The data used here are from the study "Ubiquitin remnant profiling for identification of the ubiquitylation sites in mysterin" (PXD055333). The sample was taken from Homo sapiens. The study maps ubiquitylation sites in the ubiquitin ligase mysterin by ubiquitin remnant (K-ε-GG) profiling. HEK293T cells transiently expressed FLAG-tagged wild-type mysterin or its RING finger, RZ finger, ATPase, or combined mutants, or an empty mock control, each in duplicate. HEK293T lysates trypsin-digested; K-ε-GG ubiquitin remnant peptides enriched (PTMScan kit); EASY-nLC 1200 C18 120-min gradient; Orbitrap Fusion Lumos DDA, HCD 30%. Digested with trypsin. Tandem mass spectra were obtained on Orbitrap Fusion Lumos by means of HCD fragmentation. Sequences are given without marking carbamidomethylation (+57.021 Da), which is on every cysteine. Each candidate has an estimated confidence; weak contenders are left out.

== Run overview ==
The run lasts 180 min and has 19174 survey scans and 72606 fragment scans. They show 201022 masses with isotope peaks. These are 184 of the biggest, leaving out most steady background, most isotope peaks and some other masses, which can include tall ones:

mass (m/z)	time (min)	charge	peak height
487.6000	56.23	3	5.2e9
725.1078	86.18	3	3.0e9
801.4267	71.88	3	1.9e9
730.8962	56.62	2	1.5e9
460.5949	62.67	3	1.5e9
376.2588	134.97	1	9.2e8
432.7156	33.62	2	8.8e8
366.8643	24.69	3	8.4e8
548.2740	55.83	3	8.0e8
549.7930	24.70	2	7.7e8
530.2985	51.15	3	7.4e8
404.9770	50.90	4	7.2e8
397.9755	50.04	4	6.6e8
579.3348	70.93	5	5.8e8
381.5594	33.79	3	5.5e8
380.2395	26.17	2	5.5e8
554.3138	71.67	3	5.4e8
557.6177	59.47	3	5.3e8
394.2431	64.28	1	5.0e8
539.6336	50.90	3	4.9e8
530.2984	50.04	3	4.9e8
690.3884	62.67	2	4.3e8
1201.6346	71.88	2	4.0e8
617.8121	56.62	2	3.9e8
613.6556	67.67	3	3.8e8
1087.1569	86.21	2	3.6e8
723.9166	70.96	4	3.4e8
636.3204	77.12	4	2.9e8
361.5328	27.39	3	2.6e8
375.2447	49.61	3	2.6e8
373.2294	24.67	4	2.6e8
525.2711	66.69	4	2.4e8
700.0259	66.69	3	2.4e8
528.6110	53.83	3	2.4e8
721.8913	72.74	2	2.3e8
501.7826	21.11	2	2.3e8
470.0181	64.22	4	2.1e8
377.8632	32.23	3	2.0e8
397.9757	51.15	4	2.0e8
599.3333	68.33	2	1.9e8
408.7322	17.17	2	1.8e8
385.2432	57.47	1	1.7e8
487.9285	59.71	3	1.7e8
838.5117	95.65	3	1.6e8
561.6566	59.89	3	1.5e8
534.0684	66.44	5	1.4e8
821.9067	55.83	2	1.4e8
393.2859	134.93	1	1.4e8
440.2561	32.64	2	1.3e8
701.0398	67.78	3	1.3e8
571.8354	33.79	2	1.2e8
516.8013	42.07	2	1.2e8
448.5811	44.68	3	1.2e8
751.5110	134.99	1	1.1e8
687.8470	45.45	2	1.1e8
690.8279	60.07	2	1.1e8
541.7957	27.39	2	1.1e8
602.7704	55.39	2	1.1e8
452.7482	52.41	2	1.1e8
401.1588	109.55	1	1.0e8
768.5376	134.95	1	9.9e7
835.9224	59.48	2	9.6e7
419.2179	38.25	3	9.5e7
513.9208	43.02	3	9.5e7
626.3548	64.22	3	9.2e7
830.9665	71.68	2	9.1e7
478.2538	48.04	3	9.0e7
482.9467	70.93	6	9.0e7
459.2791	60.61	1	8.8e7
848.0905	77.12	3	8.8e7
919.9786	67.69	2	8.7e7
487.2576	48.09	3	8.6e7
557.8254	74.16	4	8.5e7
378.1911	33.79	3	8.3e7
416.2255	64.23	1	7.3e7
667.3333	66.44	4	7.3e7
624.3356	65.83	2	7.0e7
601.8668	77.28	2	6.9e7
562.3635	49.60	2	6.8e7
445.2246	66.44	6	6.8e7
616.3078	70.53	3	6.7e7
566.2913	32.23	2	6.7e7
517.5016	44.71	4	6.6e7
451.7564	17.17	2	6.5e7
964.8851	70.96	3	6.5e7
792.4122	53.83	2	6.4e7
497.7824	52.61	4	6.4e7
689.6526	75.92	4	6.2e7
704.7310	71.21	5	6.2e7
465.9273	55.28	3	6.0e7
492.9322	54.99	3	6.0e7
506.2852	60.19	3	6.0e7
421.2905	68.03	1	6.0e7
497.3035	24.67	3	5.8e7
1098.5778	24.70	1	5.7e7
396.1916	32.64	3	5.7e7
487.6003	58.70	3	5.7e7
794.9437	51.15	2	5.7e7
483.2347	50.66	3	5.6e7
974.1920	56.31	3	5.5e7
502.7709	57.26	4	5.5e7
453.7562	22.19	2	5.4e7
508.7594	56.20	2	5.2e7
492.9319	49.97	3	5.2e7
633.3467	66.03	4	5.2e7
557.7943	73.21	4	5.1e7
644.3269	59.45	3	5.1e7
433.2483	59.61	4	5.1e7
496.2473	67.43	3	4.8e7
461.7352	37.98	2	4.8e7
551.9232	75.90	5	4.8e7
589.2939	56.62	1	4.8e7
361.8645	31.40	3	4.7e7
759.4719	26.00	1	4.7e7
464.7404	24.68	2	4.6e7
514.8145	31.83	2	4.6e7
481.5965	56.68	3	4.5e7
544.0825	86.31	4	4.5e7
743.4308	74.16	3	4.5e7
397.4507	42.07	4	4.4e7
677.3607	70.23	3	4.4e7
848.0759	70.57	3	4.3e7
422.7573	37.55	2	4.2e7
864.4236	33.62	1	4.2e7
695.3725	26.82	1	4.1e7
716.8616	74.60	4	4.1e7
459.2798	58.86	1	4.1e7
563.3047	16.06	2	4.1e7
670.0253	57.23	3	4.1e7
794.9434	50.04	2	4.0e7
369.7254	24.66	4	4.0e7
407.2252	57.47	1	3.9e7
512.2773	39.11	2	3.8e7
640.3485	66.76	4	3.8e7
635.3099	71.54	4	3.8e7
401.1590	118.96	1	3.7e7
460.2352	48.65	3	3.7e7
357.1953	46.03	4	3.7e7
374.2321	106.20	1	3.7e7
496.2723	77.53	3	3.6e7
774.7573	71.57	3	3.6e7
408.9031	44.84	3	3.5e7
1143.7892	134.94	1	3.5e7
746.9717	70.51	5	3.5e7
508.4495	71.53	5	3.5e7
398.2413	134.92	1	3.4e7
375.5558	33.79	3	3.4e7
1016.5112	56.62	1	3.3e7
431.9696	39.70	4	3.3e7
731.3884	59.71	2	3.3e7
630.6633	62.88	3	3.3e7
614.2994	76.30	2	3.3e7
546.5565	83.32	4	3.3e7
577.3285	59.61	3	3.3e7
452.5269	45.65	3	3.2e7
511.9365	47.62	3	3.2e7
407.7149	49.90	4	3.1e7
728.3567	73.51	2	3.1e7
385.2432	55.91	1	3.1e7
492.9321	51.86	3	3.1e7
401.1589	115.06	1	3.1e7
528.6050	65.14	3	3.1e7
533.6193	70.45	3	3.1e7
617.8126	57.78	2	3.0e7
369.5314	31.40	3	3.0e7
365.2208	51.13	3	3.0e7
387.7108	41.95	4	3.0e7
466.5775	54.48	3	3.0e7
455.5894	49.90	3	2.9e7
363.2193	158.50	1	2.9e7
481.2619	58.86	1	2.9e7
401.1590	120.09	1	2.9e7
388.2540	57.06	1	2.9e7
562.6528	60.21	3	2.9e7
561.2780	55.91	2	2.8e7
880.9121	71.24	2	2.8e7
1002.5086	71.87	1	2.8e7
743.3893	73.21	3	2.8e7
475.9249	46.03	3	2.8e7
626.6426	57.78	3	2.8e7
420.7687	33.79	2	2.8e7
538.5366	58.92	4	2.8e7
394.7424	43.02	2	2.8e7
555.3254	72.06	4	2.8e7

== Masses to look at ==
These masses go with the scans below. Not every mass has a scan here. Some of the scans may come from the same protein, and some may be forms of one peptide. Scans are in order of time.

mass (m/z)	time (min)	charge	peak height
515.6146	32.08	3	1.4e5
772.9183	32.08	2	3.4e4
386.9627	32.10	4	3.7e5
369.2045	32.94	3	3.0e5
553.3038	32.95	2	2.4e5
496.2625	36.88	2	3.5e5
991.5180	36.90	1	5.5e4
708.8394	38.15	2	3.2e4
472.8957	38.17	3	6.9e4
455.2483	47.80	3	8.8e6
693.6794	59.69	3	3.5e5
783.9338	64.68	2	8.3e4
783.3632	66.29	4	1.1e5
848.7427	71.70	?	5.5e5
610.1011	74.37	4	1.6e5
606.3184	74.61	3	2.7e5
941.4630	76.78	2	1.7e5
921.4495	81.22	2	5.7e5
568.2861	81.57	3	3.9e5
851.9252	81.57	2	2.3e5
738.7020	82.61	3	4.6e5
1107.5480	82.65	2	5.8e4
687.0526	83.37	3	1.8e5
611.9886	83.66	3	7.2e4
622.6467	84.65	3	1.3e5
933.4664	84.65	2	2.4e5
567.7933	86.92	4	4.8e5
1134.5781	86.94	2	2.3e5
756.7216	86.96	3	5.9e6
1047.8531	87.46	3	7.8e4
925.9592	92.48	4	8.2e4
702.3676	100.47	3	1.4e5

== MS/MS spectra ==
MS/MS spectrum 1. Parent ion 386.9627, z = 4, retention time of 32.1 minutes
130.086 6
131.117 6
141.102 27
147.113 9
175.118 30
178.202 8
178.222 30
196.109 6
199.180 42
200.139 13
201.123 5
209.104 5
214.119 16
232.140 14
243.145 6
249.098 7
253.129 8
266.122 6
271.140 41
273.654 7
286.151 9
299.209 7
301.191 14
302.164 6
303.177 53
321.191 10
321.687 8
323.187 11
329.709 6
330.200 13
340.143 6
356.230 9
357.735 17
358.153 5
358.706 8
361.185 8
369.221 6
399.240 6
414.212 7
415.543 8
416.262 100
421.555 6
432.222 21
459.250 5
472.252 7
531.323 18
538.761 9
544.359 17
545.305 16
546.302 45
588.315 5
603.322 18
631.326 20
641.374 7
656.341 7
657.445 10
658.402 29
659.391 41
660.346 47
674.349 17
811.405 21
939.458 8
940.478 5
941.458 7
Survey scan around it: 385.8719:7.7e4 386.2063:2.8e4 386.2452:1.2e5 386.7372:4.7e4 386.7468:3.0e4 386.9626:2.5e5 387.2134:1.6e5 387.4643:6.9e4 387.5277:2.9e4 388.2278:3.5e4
Interpretation: LIK(gg)HQHELEQR
Chance of being right: 0.99
Not ruled out: none found
Peak identities: 175.12 y1; 199.18 a2; 271.14 y6^3+; 286.15 y2-17; 303.18 y2; 414.21 y3-18; 432.22 y3; 538.76 y8^2+; 545.31 y4; 656.34 y5-18; 674.35 y5; 811.41 y6; 939.46 y7

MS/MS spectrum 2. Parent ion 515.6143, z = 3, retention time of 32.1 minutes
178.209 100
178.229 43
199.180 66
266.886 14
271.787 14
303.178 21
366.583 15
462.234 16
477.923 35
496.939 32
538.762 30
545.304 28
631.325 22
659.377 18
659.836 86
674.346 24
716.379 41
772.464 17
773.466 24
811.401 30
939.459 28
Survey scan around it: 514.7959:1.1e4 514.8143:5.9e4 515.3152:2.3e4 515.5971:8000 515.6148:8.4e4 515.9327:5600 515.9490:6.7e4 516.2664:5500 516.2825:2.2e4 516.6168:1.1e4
Same neutral mass as scan 1, at another charge and at about the same time. Recurring here: scan 1's y2, y4, y5, y6, y7 and y8^2+.
Interpretation: LIK(gg)HQHELEQR
Chance of being right: 0.99
Not ruled out: none found
Peak identities: 199.18 a2; 303.18 y2; 477.92 y10^3+; 538.76 y8^2+; 545.30 y4; 659.84 y9^2+; 674.35 y5; 716.38 y10^2+; 811.40 y6; 939.46 y7

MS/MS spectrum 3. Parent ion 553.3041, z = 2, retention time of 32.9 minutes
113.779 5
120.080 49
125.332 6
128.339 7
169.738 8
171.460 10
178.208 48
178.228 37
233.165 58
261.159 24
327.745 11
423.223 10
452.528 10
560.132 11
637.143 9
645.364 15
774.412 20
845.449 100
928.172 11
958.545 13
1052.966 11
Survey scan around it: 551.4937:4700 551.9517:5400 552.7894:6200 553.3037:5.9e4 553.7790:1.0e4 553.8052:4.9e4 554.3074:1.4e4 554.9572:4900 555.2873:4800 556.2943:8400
Interpretation: FLAEQK(gg)QK
Chance of being right: 0.98
Not ruled out: none found
Peak identities: 120.08 Imm-F; 233.17 a2; 261.16 b2; 423.22 y6^2+; 645.36 y4; 774.41 y5; 845.45 y6; 958.55 y7

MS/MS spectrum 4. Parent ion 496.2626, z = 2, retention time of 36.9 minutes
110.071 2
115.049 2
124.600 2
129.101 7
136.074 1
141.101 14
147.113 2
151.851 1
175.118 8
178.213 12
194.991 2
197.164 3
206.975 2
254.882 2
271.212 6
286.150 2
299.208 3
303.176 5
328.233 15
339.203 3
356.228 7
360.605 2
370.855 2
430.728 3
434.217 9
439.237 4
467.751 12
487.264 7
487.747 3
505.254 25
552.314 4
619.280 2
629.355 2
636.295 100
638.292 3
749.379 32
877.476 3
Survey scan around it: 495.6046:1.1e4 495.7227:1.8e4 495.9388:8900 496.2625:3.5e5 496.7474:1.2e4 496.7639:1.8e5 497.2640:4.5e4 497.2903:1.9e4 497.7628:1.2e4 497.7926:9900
Interpretation: K(gg)LMAMQR
Chance of being right: 0.99
Not ruled out: none found
Peak identities: 175.12 y1; 286.15 y2-17; 303.18 y2; 328.23 a2; 339.20 b2-17; 356.23 b2; 434.22 y3; 487.26 b3; 487.75 precursor-17^2+; 505.25 y4; 636.30 y5; 749.38 y6

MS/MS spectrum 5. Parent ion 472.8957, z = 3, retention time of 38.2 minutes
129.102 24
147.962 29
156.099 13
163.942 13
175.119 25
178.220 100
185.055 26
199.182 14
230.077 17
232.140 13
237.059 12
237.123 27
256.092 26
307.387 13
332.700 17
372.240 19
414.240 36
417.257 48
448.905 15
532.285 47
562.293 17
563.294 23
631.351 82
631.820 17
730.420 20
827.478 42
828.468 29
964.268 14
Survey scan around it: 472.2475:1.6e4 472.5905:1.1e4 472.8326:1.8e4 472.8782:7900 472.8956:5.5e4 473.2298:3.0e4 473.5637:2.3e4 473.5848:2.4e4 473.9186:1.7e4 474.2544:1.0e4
Interpretation: DNADSSPVVDK(gg)R
Chance of being right: 0.99
Not ruled out: none found
Peak identities: 175.12 y1; 230.08 b2; 414.24 y6^2+; 417.26 y2; 532.29 y3; 631.35 y4; 730.42 y5; 827.48 y6

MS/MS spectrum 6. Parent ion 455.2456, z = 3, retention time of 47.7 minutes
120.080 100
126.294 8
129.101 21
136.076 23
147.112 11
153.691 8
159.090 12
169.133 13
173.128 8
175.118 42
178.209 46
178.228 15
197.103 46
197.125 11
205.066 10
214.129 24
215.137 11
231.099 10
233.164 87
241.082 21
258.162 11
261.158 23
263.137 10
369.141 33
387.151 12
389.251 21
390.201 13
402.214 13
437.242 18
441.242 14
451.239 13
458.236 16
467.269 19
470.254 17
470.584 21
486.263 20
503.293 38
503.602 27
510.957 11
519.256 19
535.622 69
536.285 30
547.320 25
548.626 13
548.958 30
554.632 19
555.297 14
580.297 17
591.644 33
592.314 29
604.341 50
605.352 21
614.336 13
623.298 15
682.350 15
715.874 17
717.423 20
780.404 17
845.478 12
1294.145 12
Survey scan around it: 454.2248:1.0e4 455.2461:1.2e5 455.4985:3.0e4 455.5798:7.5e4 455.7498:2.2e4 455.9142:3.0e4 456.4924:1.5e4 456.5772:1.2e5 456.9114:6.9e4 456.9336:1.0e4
Interpretation: FIEEQLTNK(gg)K
Chance of being right: 0.99
Not ruled out: none found
Peak identities: 120.08 Imm-F; 129.10 y1-18; 147.11 y1; 233.16 a2; 261.16 b2; 369.14 internal EEQ-18; 387.15 internal EEQ; 389.25 y2; 390.20 b3; 458.24 internal TNK(gg); 486.26 y3-17; 503.29 y3; 604.34 y4; 717.42 y5; 845.48 y6

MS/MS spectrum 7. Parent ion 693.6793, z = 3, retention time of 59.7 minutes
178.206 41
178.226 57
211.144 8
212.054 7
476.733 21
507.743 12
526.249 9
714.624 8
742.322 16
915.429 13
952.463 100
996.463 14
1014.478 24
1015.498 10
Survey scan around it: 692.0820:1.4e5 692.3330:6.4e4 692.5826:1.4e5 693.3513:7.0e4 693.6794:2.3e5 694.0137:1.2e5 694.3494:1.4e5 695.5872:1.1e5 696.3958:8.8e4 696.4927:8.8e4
Interpretation: ENTK(gg)EQAVIPLTDSEYK
Chance of being right: 0.90
Not ruled out: none found
Peak identities: 211.14 internal IP; 476.73 y8^2+; 507.74 b8^2+; 526.25 y4; 742.32 y6; 915.43 b7; 952.46 y8; 996.46 b8-18; 1014.48 b8

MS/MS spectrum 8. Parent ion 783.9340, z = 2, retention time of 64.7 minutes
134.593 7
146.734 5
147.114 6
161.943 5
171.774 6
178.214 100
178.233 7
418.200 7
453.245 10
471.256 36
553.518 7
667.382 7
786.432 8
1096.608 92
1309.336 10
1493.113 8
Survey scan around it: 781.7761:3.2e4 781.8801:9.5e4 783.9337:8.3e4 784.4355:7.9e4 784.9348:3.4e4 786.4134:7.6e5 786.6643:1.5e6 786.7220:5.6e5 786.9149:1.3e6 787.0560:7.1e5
Interpretation: DLK(gg)PQNLLINER
Chance of being right: 0.60
Not ruled out: none found
Peak identities: 418.20 y3; 453.25 b3-18; 471.26 b3; 1096.61 y9

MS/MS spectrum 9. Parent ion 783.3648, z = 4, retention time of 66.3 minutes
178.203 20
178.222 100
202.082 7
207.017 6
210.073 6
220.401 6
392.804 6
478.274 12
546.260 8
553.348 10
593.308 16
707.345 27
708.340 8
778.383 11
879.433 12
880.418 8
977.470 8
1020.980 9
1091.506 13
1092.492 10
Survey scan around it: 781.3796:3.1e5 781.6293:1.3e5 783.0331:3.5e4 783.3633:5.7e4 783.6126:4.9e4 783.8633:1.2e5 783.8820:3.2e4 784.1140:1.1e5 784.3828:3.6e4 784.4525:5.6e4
Interpretation: SNNVEM(ox)DWVLK(gg)HTGPNSPDTANDGFVR
Chance of being right: 0.90
Not ruled out: none found
Peak identities: 202.08 b2; 478.27 y4; 546.26 y10^2+; 593.31 y5; 707.35 y6; 778.38 y7; 879.43 y8; 1091.51 y10

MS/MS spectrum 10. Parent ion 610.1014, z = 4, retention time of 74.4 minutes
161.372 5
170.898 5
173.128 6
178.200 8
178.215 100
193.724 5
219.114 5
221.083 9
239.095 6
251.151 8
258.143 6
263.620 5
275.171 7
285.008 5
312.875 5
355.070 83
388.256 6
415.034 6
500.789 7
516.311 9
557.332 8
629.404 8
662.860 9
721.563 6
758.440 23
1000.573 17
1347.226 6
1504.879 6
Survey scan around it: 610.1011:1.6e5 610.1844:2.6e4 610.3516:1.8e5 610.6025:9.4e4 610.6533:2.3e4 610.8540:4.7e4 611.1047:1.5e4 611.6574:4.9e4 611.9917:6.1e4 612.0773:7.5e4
Interpretation: IHKLPDTTSIFALK(gg)EIQLQK
Chance of being right: 0.90
Not ruled out: none found
Peak identities: 251.15 b2; 258.14 y2-17; 275.17 y2; 388.26 y3; 500.79 y7^2+; 516.31 y4; 557.33 y8^2+; 629.40 y5; 662.86 b12^2+; 758.44 y6; 1000.57 y7

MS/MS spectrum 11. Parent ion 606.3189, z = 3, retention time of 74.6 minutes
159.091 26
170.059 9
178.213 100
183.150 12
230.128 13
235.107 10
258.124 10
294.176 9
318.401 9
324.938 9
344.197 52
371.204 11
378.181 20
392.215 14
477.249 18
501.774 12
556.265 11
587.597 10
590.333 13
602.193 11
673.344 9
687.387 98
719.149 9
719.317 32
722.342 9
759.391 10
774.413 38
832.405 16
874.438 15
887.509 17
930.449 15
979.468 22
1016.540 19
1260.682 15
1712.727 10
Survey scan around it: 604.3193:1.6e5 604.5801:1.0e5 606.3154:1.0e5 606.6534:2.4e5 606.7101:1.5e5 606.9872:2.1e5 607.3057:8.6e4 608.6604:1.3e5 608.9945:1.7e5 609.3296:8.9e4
Interpretation: WAGK(gg)PFELSPLVCAK
Chance of being right: 0.99
Not ruled out: none found
Peak identities: 159.09 Imm-W; 230.13 a2; 258.12 b2; 344.20 y6^2+; 371.20 internal AGK(gg); 378.18 y3; 477.25 y4; 590.33 y5; 687.39 y6; 774.41 y7; 887.51 y8; 930.45 b7; 1016.54 y9

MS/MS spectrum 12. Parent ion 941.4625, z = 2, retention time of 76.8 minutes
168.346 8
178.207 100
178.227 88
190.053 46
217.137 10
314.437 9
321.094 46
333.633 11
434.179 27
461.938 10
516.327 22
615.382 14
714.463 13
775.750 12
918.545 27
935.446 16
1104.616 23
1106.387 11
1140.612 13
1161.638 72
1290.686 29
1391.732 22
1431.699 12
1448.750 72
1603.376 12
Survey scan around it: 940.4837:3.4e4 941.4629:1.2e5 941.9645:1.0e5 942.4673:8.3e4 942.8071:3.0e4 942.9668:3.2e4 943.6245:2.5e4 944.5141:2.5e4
Interpretation: (ac)-M(ox)MLGTEGGEGFVVK(gg)VR
Chance of being right: 0.90
Not ruled out: (ac)-MM(ox)LGTEGGEGFVVK(gg)VR 0.05
Peak identities, taking the likeliest candidate: 190.05 b1; 321.09 b2; 434.18 b3; 516.33 y3; 714.46 y5; 918.55 y7; 1104.62 y9; 1161.64 y10; 1290.69 y11; 1391.73 y12; 1448.75 y13

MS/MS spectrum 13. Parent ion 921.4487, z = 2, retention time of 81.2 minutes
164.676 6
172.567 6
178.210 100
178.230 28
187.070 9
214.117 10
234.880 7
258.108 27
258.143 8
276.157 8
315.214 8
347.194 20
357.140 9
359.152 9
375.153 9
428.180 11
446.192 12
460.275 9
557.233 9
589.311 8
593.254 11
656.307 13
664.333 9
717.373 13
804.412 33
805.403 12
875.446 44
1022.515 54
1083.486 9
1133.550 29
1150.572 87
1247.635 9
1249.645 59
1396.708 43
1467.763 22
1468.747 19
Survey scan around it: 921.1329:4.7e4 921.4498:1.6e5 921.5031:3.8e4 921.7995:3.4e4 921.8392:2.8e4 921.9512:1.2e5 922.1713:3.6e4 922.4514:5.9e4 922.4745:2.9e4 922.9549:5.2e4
Interpretation: STGEAFVQFASQEIAEK
Chance of being right: 0.99
Not ruled out: none found
Peak identities: 187.07 internal GE; 258.11 internal QE; 258.14 y2-18; 276.16 y2; 347.19 y3; 357.14 b4-18; 375.15 b4; 428.18 b5-18; 446.19 b5; 460.28 y4; 589.31 y5; 593.25 b6; 717.37 y6; 804.41 y7; 875.45 y8; 1022.52 y9; 1133.55 y10-17; 1150.57 y10; 1249.65 y11; 1396.71 y12; 1467.76 y13

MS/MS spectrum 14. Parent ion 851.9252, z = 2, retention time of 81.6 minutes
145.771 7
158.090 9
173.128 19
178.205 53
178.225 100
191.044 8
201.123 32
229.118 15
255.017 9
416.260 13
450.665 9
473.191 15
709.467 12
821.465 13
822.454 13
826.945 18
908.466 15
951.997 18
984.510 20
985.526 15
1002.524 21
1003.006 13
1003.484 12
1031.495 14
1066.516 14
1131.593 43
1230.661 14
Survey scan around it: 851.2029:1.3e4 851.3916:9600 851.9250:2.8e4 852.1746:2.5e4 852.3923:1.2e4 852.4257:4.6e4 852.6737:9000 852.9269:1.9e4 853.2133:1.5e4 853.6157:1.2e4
Interpretation: DIEDVFYK(gg)YGAIR
Chance of being right: 0.99
Not ruled out: none found
Peak identities: 158.09 y1-17; 201.12 a2; 229.12 b2; 416.26 y4; 473.19 b4; 821.47 y6; 984.51 y7; 1131.59 y8; 1230.66 y9

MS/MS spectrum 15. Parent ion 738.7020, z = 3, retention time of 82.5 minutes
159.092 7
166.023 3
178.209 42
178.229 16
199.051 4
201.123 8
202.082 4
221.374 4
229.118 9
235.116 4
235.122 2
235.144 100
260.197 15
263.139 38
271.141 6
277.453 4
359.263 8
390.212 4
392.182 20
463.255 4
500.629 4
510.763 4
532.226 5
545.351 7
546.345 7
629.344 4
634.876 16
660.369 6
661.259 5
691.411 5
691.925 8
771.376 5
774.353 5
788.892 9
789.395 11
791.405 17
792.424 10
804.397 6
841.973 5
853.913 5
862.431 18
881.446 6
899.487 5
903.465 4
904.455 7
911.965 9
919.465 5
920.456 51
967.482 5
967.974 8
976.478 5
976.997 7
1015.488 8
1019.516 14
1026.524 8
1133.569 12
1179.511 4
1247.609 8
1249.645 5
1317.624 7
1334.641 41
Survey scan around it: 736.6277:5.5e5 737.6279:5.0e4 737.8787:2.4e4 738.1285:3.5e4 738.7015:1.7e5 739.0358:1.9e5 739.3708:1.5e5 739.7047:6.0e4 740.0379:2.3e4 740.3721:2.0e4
Interpretation: YVEVFK(gg)SNNVEMDWVLK
Chance of being right: 0.99
Not ruled out: none found
Peak identities: 159.09 Imm-W; 201.12 internal VE-28; 202.08 internal SN; 229.12 internal VE; 235.14 a2; 260.20 y2; 263.14 b2; 359.26 y3; 390.21 internal FK(gg); 392.18 b3; 532.23 internal MDWV; 545.35 y4; 660.37 y5; 788.89 y12^2+; 789.40 y12^2+ M+1; 791.41 y6; 853.91 y13-17^2+; 862.43 y13^2+; 903.47 y14-17^2+; 911.97 y14^2+; 920.46 y7; 967.48 b7; 967.97 y15-17^2+; 976.48 y15^2+; 1019.52 y8; 1133.57 y9; 1247.61 y10; 1317.62 y11-17; 1334.64 y11

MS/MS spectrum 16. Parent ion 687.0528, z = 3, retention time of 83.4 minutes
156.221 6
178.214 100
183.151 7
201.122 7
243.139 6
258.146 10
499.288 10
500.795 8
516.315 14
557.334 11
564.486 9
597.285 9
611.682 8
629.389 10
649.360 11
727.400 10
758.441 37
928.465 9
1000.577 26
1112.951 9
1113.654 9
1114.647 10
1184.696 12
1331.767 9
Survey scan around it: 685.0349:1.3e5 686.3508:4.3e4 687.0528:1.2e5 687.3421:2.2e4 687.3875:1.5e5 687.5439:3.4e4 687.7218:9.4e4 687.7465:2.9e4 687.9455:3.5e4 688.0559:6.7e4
Compared with scan 10, the neutral mass is about 378.24 Da lighter. Recurring here: that scan's y4, y5, y6, y7, y7^2+ and y8^2+.
Interpretation: LPDTTSIFALK(gg)EIQLQK
Chance of being right: 0.90
Not ruled out: none found
Peak identities: 183.15 a2; 201.12 internal SI; 258.15 y2-17; 499.29 y4-17; 500.80 y7^2+; 516.32 y4; 557.33 y8^2+; 597.29 b6-18; 629.39 y5; 649.36 y16^3+; 758.44 y6; 928.47 b9-18; 1000.58 y7; 1113.65 y8; 1184.70 y9; 1331.77 y10

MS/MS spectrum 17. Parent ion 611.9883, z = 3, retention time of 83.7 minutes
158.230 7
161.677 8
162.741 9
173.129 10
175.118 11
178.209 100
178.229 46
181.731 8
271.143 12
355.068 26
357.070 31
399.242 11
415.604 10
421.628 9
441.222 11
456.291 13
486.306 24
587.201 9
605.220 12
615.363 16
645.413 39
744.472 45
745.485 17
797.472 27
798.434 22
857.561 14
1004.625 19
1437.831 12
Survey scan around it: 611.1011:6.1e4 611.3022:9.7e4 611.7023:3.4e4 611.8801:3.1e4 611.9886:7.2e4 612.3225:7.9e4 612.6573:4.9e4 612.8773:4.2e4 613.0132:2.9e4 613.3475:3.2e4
Interpretation: GPDGYDPQFITK(gg)LLR
Chance of being right: 0.90
Not ruled out: none found
Peak identities: 175.12 y1; 587.20 b6-18; 605.22 b6; 615.36 y9^2+; 744.47 y5; 857.56 y6; 1004.63 y7

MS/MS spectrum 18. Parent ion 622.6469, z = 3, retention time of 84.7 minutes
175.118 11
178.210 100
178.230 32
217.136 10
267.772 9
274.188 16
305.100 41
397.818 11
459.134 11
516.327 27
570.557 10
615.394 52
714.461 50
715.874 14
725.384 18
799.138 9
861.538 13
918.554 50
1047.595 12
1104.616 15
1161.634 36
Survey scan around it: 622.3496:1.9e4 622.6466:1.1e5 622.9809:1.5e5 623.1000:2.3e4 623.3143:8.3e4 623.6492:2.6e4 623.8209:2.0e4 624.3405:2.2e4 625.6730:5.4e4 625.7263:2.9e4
Relative to scan 12, this peptide measures about 15.99 Da lighter. Recurring here: scan 12's y3, y5, y7, y9 and y10. Shifted by that mass: scan 12's b2 to 305.10.
Interpretation: (ac)-MMLGTEGGEGFVVK(gg)VR
Chance of being right: 0.99
Not ruled out: none found
Peak identities: 175.12 y1; 274.19 y2; 305.10 b2; 516.33 y3; 615.39 y4; 714.46 y5; 715.87 y13-18^2+; 861.54 y6; 918.55 y7; 1047.60 y8; 1104.62 y9; 1161.63 y10

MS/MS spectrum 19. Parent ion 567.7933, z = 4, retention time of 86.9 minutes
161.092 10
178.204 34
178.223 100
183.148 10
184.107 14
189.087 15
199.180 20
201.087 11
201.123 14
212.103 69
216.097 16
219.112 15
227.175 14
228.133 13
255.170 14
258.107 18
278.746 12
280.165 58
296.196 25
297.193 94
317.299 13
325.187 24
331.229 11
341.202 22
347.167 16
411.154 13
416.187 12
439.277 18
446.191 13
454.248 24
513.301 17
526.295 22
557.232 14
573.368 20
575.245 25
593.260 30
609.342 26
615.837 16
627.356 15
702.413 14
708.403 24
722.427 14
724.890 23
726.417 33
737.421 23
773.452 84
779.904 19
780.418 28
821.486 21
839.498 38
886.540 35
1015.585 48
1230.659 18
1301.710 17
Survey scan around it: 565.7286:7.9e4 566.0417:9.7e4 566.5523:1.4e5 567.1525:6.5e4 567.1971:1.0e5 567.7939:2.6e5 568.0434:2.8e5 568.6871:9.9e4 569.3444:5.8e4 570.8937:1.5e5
Against scan 13, this peptide measures about 426.26 Da heavier. Shared peaks include scan 13's b5 and b6. Moved by the same mass: scan 13's y2 to 702.41 (y5 here), y3 to 773.45 (y6 here), y4 to 886.54 (y7 here), y5 to 1015.59 (y8 here), y7 to 1230.66 (y10 here).
Interpretation: STGEAFVQFASQEIAEK(gg)ALK
Chance of being right: 0.99
Not ruled out: none found
Peak identities: 161.09 a2; 189.09 b2; 258.11 internal GEA; 331.23 y3; 446.19 b5; 573.37 y4; 575.25 b6-18; 593.26 b6; 615.84 y10^2+; 702.41 y5; 724.89 y12^2+; 773.45 y6; 779.90 y13-18^2+; 780.42 y13-17^2+; 886.54 y7; 1015.59 y8; 1230.66 y10; 1301.71 y11

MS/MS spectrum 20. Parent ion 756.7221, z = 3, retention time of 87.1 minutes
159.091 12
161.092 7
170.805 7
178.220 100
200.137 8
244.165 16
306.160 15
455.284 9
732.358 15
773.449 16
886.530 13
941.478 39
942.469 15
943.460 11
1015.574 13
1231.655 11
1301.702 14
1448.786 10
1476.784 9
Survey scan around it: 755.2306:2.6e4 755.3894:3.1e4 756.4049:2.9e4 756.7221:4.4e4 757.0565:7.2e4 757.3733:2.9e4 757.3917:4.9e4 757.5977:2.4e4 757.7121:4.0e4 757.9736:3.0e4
Same neutral mass as scan 19, at another charge and at about the same time. Shared peaks include scan 19's y6, y7, y8 and y11.
Interpretation: STGEAFVQFASQEIAEK(gg)ALK
Chance of being right: 0.85
Not ruled out: none found
Peak identities: 161.09 a2; 773.45 y6; 886.53 y7; 1015.57 y8; 1301.70 y11

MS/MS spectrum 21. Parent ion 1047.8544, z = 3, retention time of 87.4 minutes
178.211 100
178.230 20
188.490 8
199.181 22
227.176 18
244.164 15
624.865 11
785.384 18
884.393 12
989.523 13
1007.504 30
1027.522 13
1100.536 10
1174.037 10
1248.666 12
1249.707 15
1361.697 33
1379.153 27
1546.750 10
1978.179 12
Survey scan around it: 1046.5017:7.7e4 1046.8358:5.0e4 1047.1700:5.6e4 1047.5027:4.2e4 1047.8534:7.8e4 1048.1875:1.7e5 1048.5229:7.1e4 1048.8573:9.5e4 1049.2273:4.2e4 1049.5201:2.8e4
Interpretation: ILGTPTEETWPGILSNEEFK(gg)TYNYPK
Chance of being right: 0.90
Not ruled out: none found
Peak identities: 199.18 a2; 227.18 b2; 244.16 y2; 785.38 y6; 1007.50 y16^2+; 1027.52 y7; 1100.54 y17^2+; 1379.15 y22^2+

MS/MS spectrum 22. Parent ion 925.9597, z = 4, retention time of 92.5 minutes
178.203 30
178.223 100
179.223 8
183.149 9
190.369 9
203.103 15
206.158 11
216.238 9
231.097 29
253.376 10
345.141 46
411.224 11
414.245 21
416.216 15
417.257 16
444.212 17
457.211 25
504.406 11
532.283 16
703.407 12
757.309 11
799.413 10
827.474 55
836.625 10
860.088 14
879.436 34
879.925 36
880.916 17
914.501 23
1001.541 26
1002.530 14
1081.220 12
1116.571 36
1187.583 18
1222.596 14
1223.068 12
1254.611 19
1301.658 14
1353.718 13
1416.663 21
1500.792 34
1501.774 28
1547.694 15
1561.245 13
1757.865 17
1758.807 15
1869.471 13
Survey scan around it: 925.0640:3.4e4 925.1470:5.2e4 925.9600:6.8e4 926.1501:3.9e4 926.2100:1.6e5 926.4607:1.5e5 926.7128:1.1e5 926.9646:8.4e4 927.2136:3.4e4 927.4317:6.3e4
Against scan 5, this peptide measures about 2284.14 Da heavier. The peaks in common include scan 5's y2, y3, y6 and y6^2+.
Interpretation: TENVFVDEPLIHATTYIPLMDNADSSPVVDK(gg)R
Chance of being right: 0.90
Not ruled out: none found
Peak identities: 203.10 a2; 231.10 b2; 345.14 b3; 411.22 internal PVVD; 414.25 y6^2+; 416.22 a4; 417.26 y2; 444.21 b4; 457.21 internal PLMD; 532.28 y3; 827.47 y6; 879.44 y15^2+; 914.50 y7; 1001.54 y8; 1116.57 y9; 1187.58 y10; 1222.60 y21^2+; 1301.66 y11; 1416.66 y12; 1547.69 y13; 1757.87 y15

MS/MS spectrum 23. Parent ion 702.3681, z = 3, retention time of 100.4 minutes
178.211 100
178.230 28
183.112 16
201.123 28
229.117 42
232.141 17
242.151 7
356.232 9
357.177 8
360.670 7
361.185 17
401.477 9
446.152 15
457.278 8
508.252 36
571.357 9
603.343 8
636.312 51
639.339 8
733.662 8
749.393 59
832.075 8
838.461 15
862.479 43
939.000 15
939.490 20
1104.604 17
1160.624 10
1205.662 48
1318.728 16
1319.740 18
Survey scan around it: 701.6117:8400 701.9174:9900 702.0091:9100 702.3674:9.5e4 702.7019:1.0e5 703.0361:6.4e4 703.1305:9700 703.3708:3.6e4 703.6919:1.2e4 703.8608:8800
Interpretation: LDSDGADLLTK(gg)LLQFEGR
Chance of being right: 0.99
Not ruled out: none found
Peak identities: 201.12 a2; 229.12 b2; 232.14 y2; 242.15 internal LQ; 356.23 internal K(gg)L; 357.18 internal GADL; 361.19 y3; 457.28 internal LTK(gg); 508.25 y4; 603.34 y9^2+; 636.31 y5; 749.39 y6; 862.48 y7; 939.00 y16^2+; 1104.60 y8; 1205.66 y9; 1318.73 y10; 1319.74 y10 M+1

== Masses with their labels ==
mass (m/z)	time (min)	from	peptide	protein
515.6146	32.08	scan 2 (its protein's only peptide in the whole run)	LIK(gg)HQHELEQR	CCDC186 (rests on one peptide)
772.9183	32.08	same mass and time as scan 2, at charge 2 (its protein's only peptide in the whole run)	LIK(gg)HQHELEQR	CCDC186 (rests on one peptide)
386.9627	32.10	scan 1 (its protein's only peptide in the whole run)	LIK(gg)HQHELEQR	CCDC186 (rests on one peptide)
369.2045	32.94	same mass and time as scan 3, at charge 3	FLAEQK(gg)QK	OTUD7B
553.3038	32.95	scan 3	FLAEQK(gg)QK	OTUD7B
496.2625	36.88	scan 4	K(gg)LMAMQR	HNRNPH1 (or a close relative)
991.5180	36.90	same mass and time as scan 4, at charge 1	K(gg)LMAMQR	HNRNPH1 (or a close relative)
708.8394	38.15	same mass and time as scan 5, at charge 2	DNADSSPVVDK(gg)R	KTN1
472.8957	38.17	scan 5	DNADSSPVVDK(gg)R	KTN1
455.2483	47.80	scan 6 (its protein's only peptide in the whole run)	FIEEQLTNK(gg)K	FAM193A (rests on one peptide)
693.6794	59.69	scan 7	ENTK(gg)EQAVIPLTDSEYK	OTUD7B
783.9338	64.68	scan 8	DLK(gg)PQNLLINER (uncertain)	CDK16 (or a close relative), if the peptide is right
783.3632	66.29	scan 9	SNNVEM(ox)DWVLK(gg)HTGPNSPDTANDGFVR	HNRNPH1
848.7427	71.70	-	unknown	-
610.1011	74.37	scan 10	IHKLPDTTSIFALK(gg)EIQLQK	CDK16
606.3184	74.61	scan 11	WAGK(gg)PFELSPLVCAK	ZC3HC1
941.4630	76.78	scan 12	(ac)-M(ox)MLGTEGGEGFVVK(gg)VR (site uncertain)	HNRNPH1
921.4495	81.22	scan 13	STGEAFVQFASQEIAEK	HNRNPH1 (or a close relative)
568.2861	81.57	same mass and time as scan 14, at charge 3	DIEDVFYK(gg)YGAIR	SRSF1
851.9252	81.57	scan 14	DIEDVFYK(gg)YGAIR	SRSF1
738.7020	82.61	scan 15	YVEVFK(gg)SNNVEMDWVLK	HNRNPH1
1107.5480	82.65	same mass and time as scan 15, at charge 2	YVEVFK(gg)SNNVEMDWVLK	HNRNPH1
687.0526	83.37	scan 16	LPDTTSIFALK(gg)EIQLQK	CDK16
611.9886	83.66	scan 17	GPDGYDPQFITK(gg)LLR	MOV10
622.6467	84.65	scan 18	(ac)-MMLGTEGGEGFVVK(gg)VR	HNRNPH1
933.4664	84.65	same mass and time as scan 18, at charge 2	(ac)-MMLGTEGGEGFVVK(gg)VR	HNRNPH1
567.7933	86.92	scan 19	STGEAFVQFASQEIAEK(gg)ALK	HNRNPH1 (or a close relative)
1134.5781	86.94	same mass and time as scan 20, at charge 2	STGEAFVQFASQEIAEK(gg)ALK	HNRNPH1 (or a close relative)
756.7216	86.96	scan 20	STGEAFVQFASQEIAEK(gg)ALK	HNRNPH1 (or a close relative)
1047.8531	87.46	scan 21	ILGTPTEETWPGILSNEEFK(gg)TYNYPK	CDK16
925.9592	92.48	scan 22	TENVFVDEPLIHATTYIPLMDNADSSPVVDK(gg)R	KTN1
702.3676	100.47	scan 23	LDSDGADLLTK(gg)LLQFEGR	CDK16

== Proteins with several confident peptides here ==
- Scans 3 and 7: 2 peptides of OTU domain-containing protein 7B (OTUD7B, Q6GQQ9). These scans cover residues 369-385 and 639-646 of its 843 residues.
- Scans 4, 9, 12, 13, 15, 18, 19 and 20: 6 peptides of Heterogeneous nuclear ribonucleoprotein H (HNRNPH1, P31943). These scans cover residues 1-16, 82-114, 151-170 and 200-206 of its 449 residues. 3 of the peptides could also come from a close relative.
- Scans 5 and 22: 2 peptides of Kinectin (KTN1, Q86UP2). These scans cover residues 218-249 of its 1357 residues.
- Scans 10, 16, 21 and 23: 4 peptides of Cyclin-dependent kinase 16 (CDK16, Q00536). These scans cover residues 377-402, 415-432 and 453-472 of its 496 residues. Scan 8 may belong here too.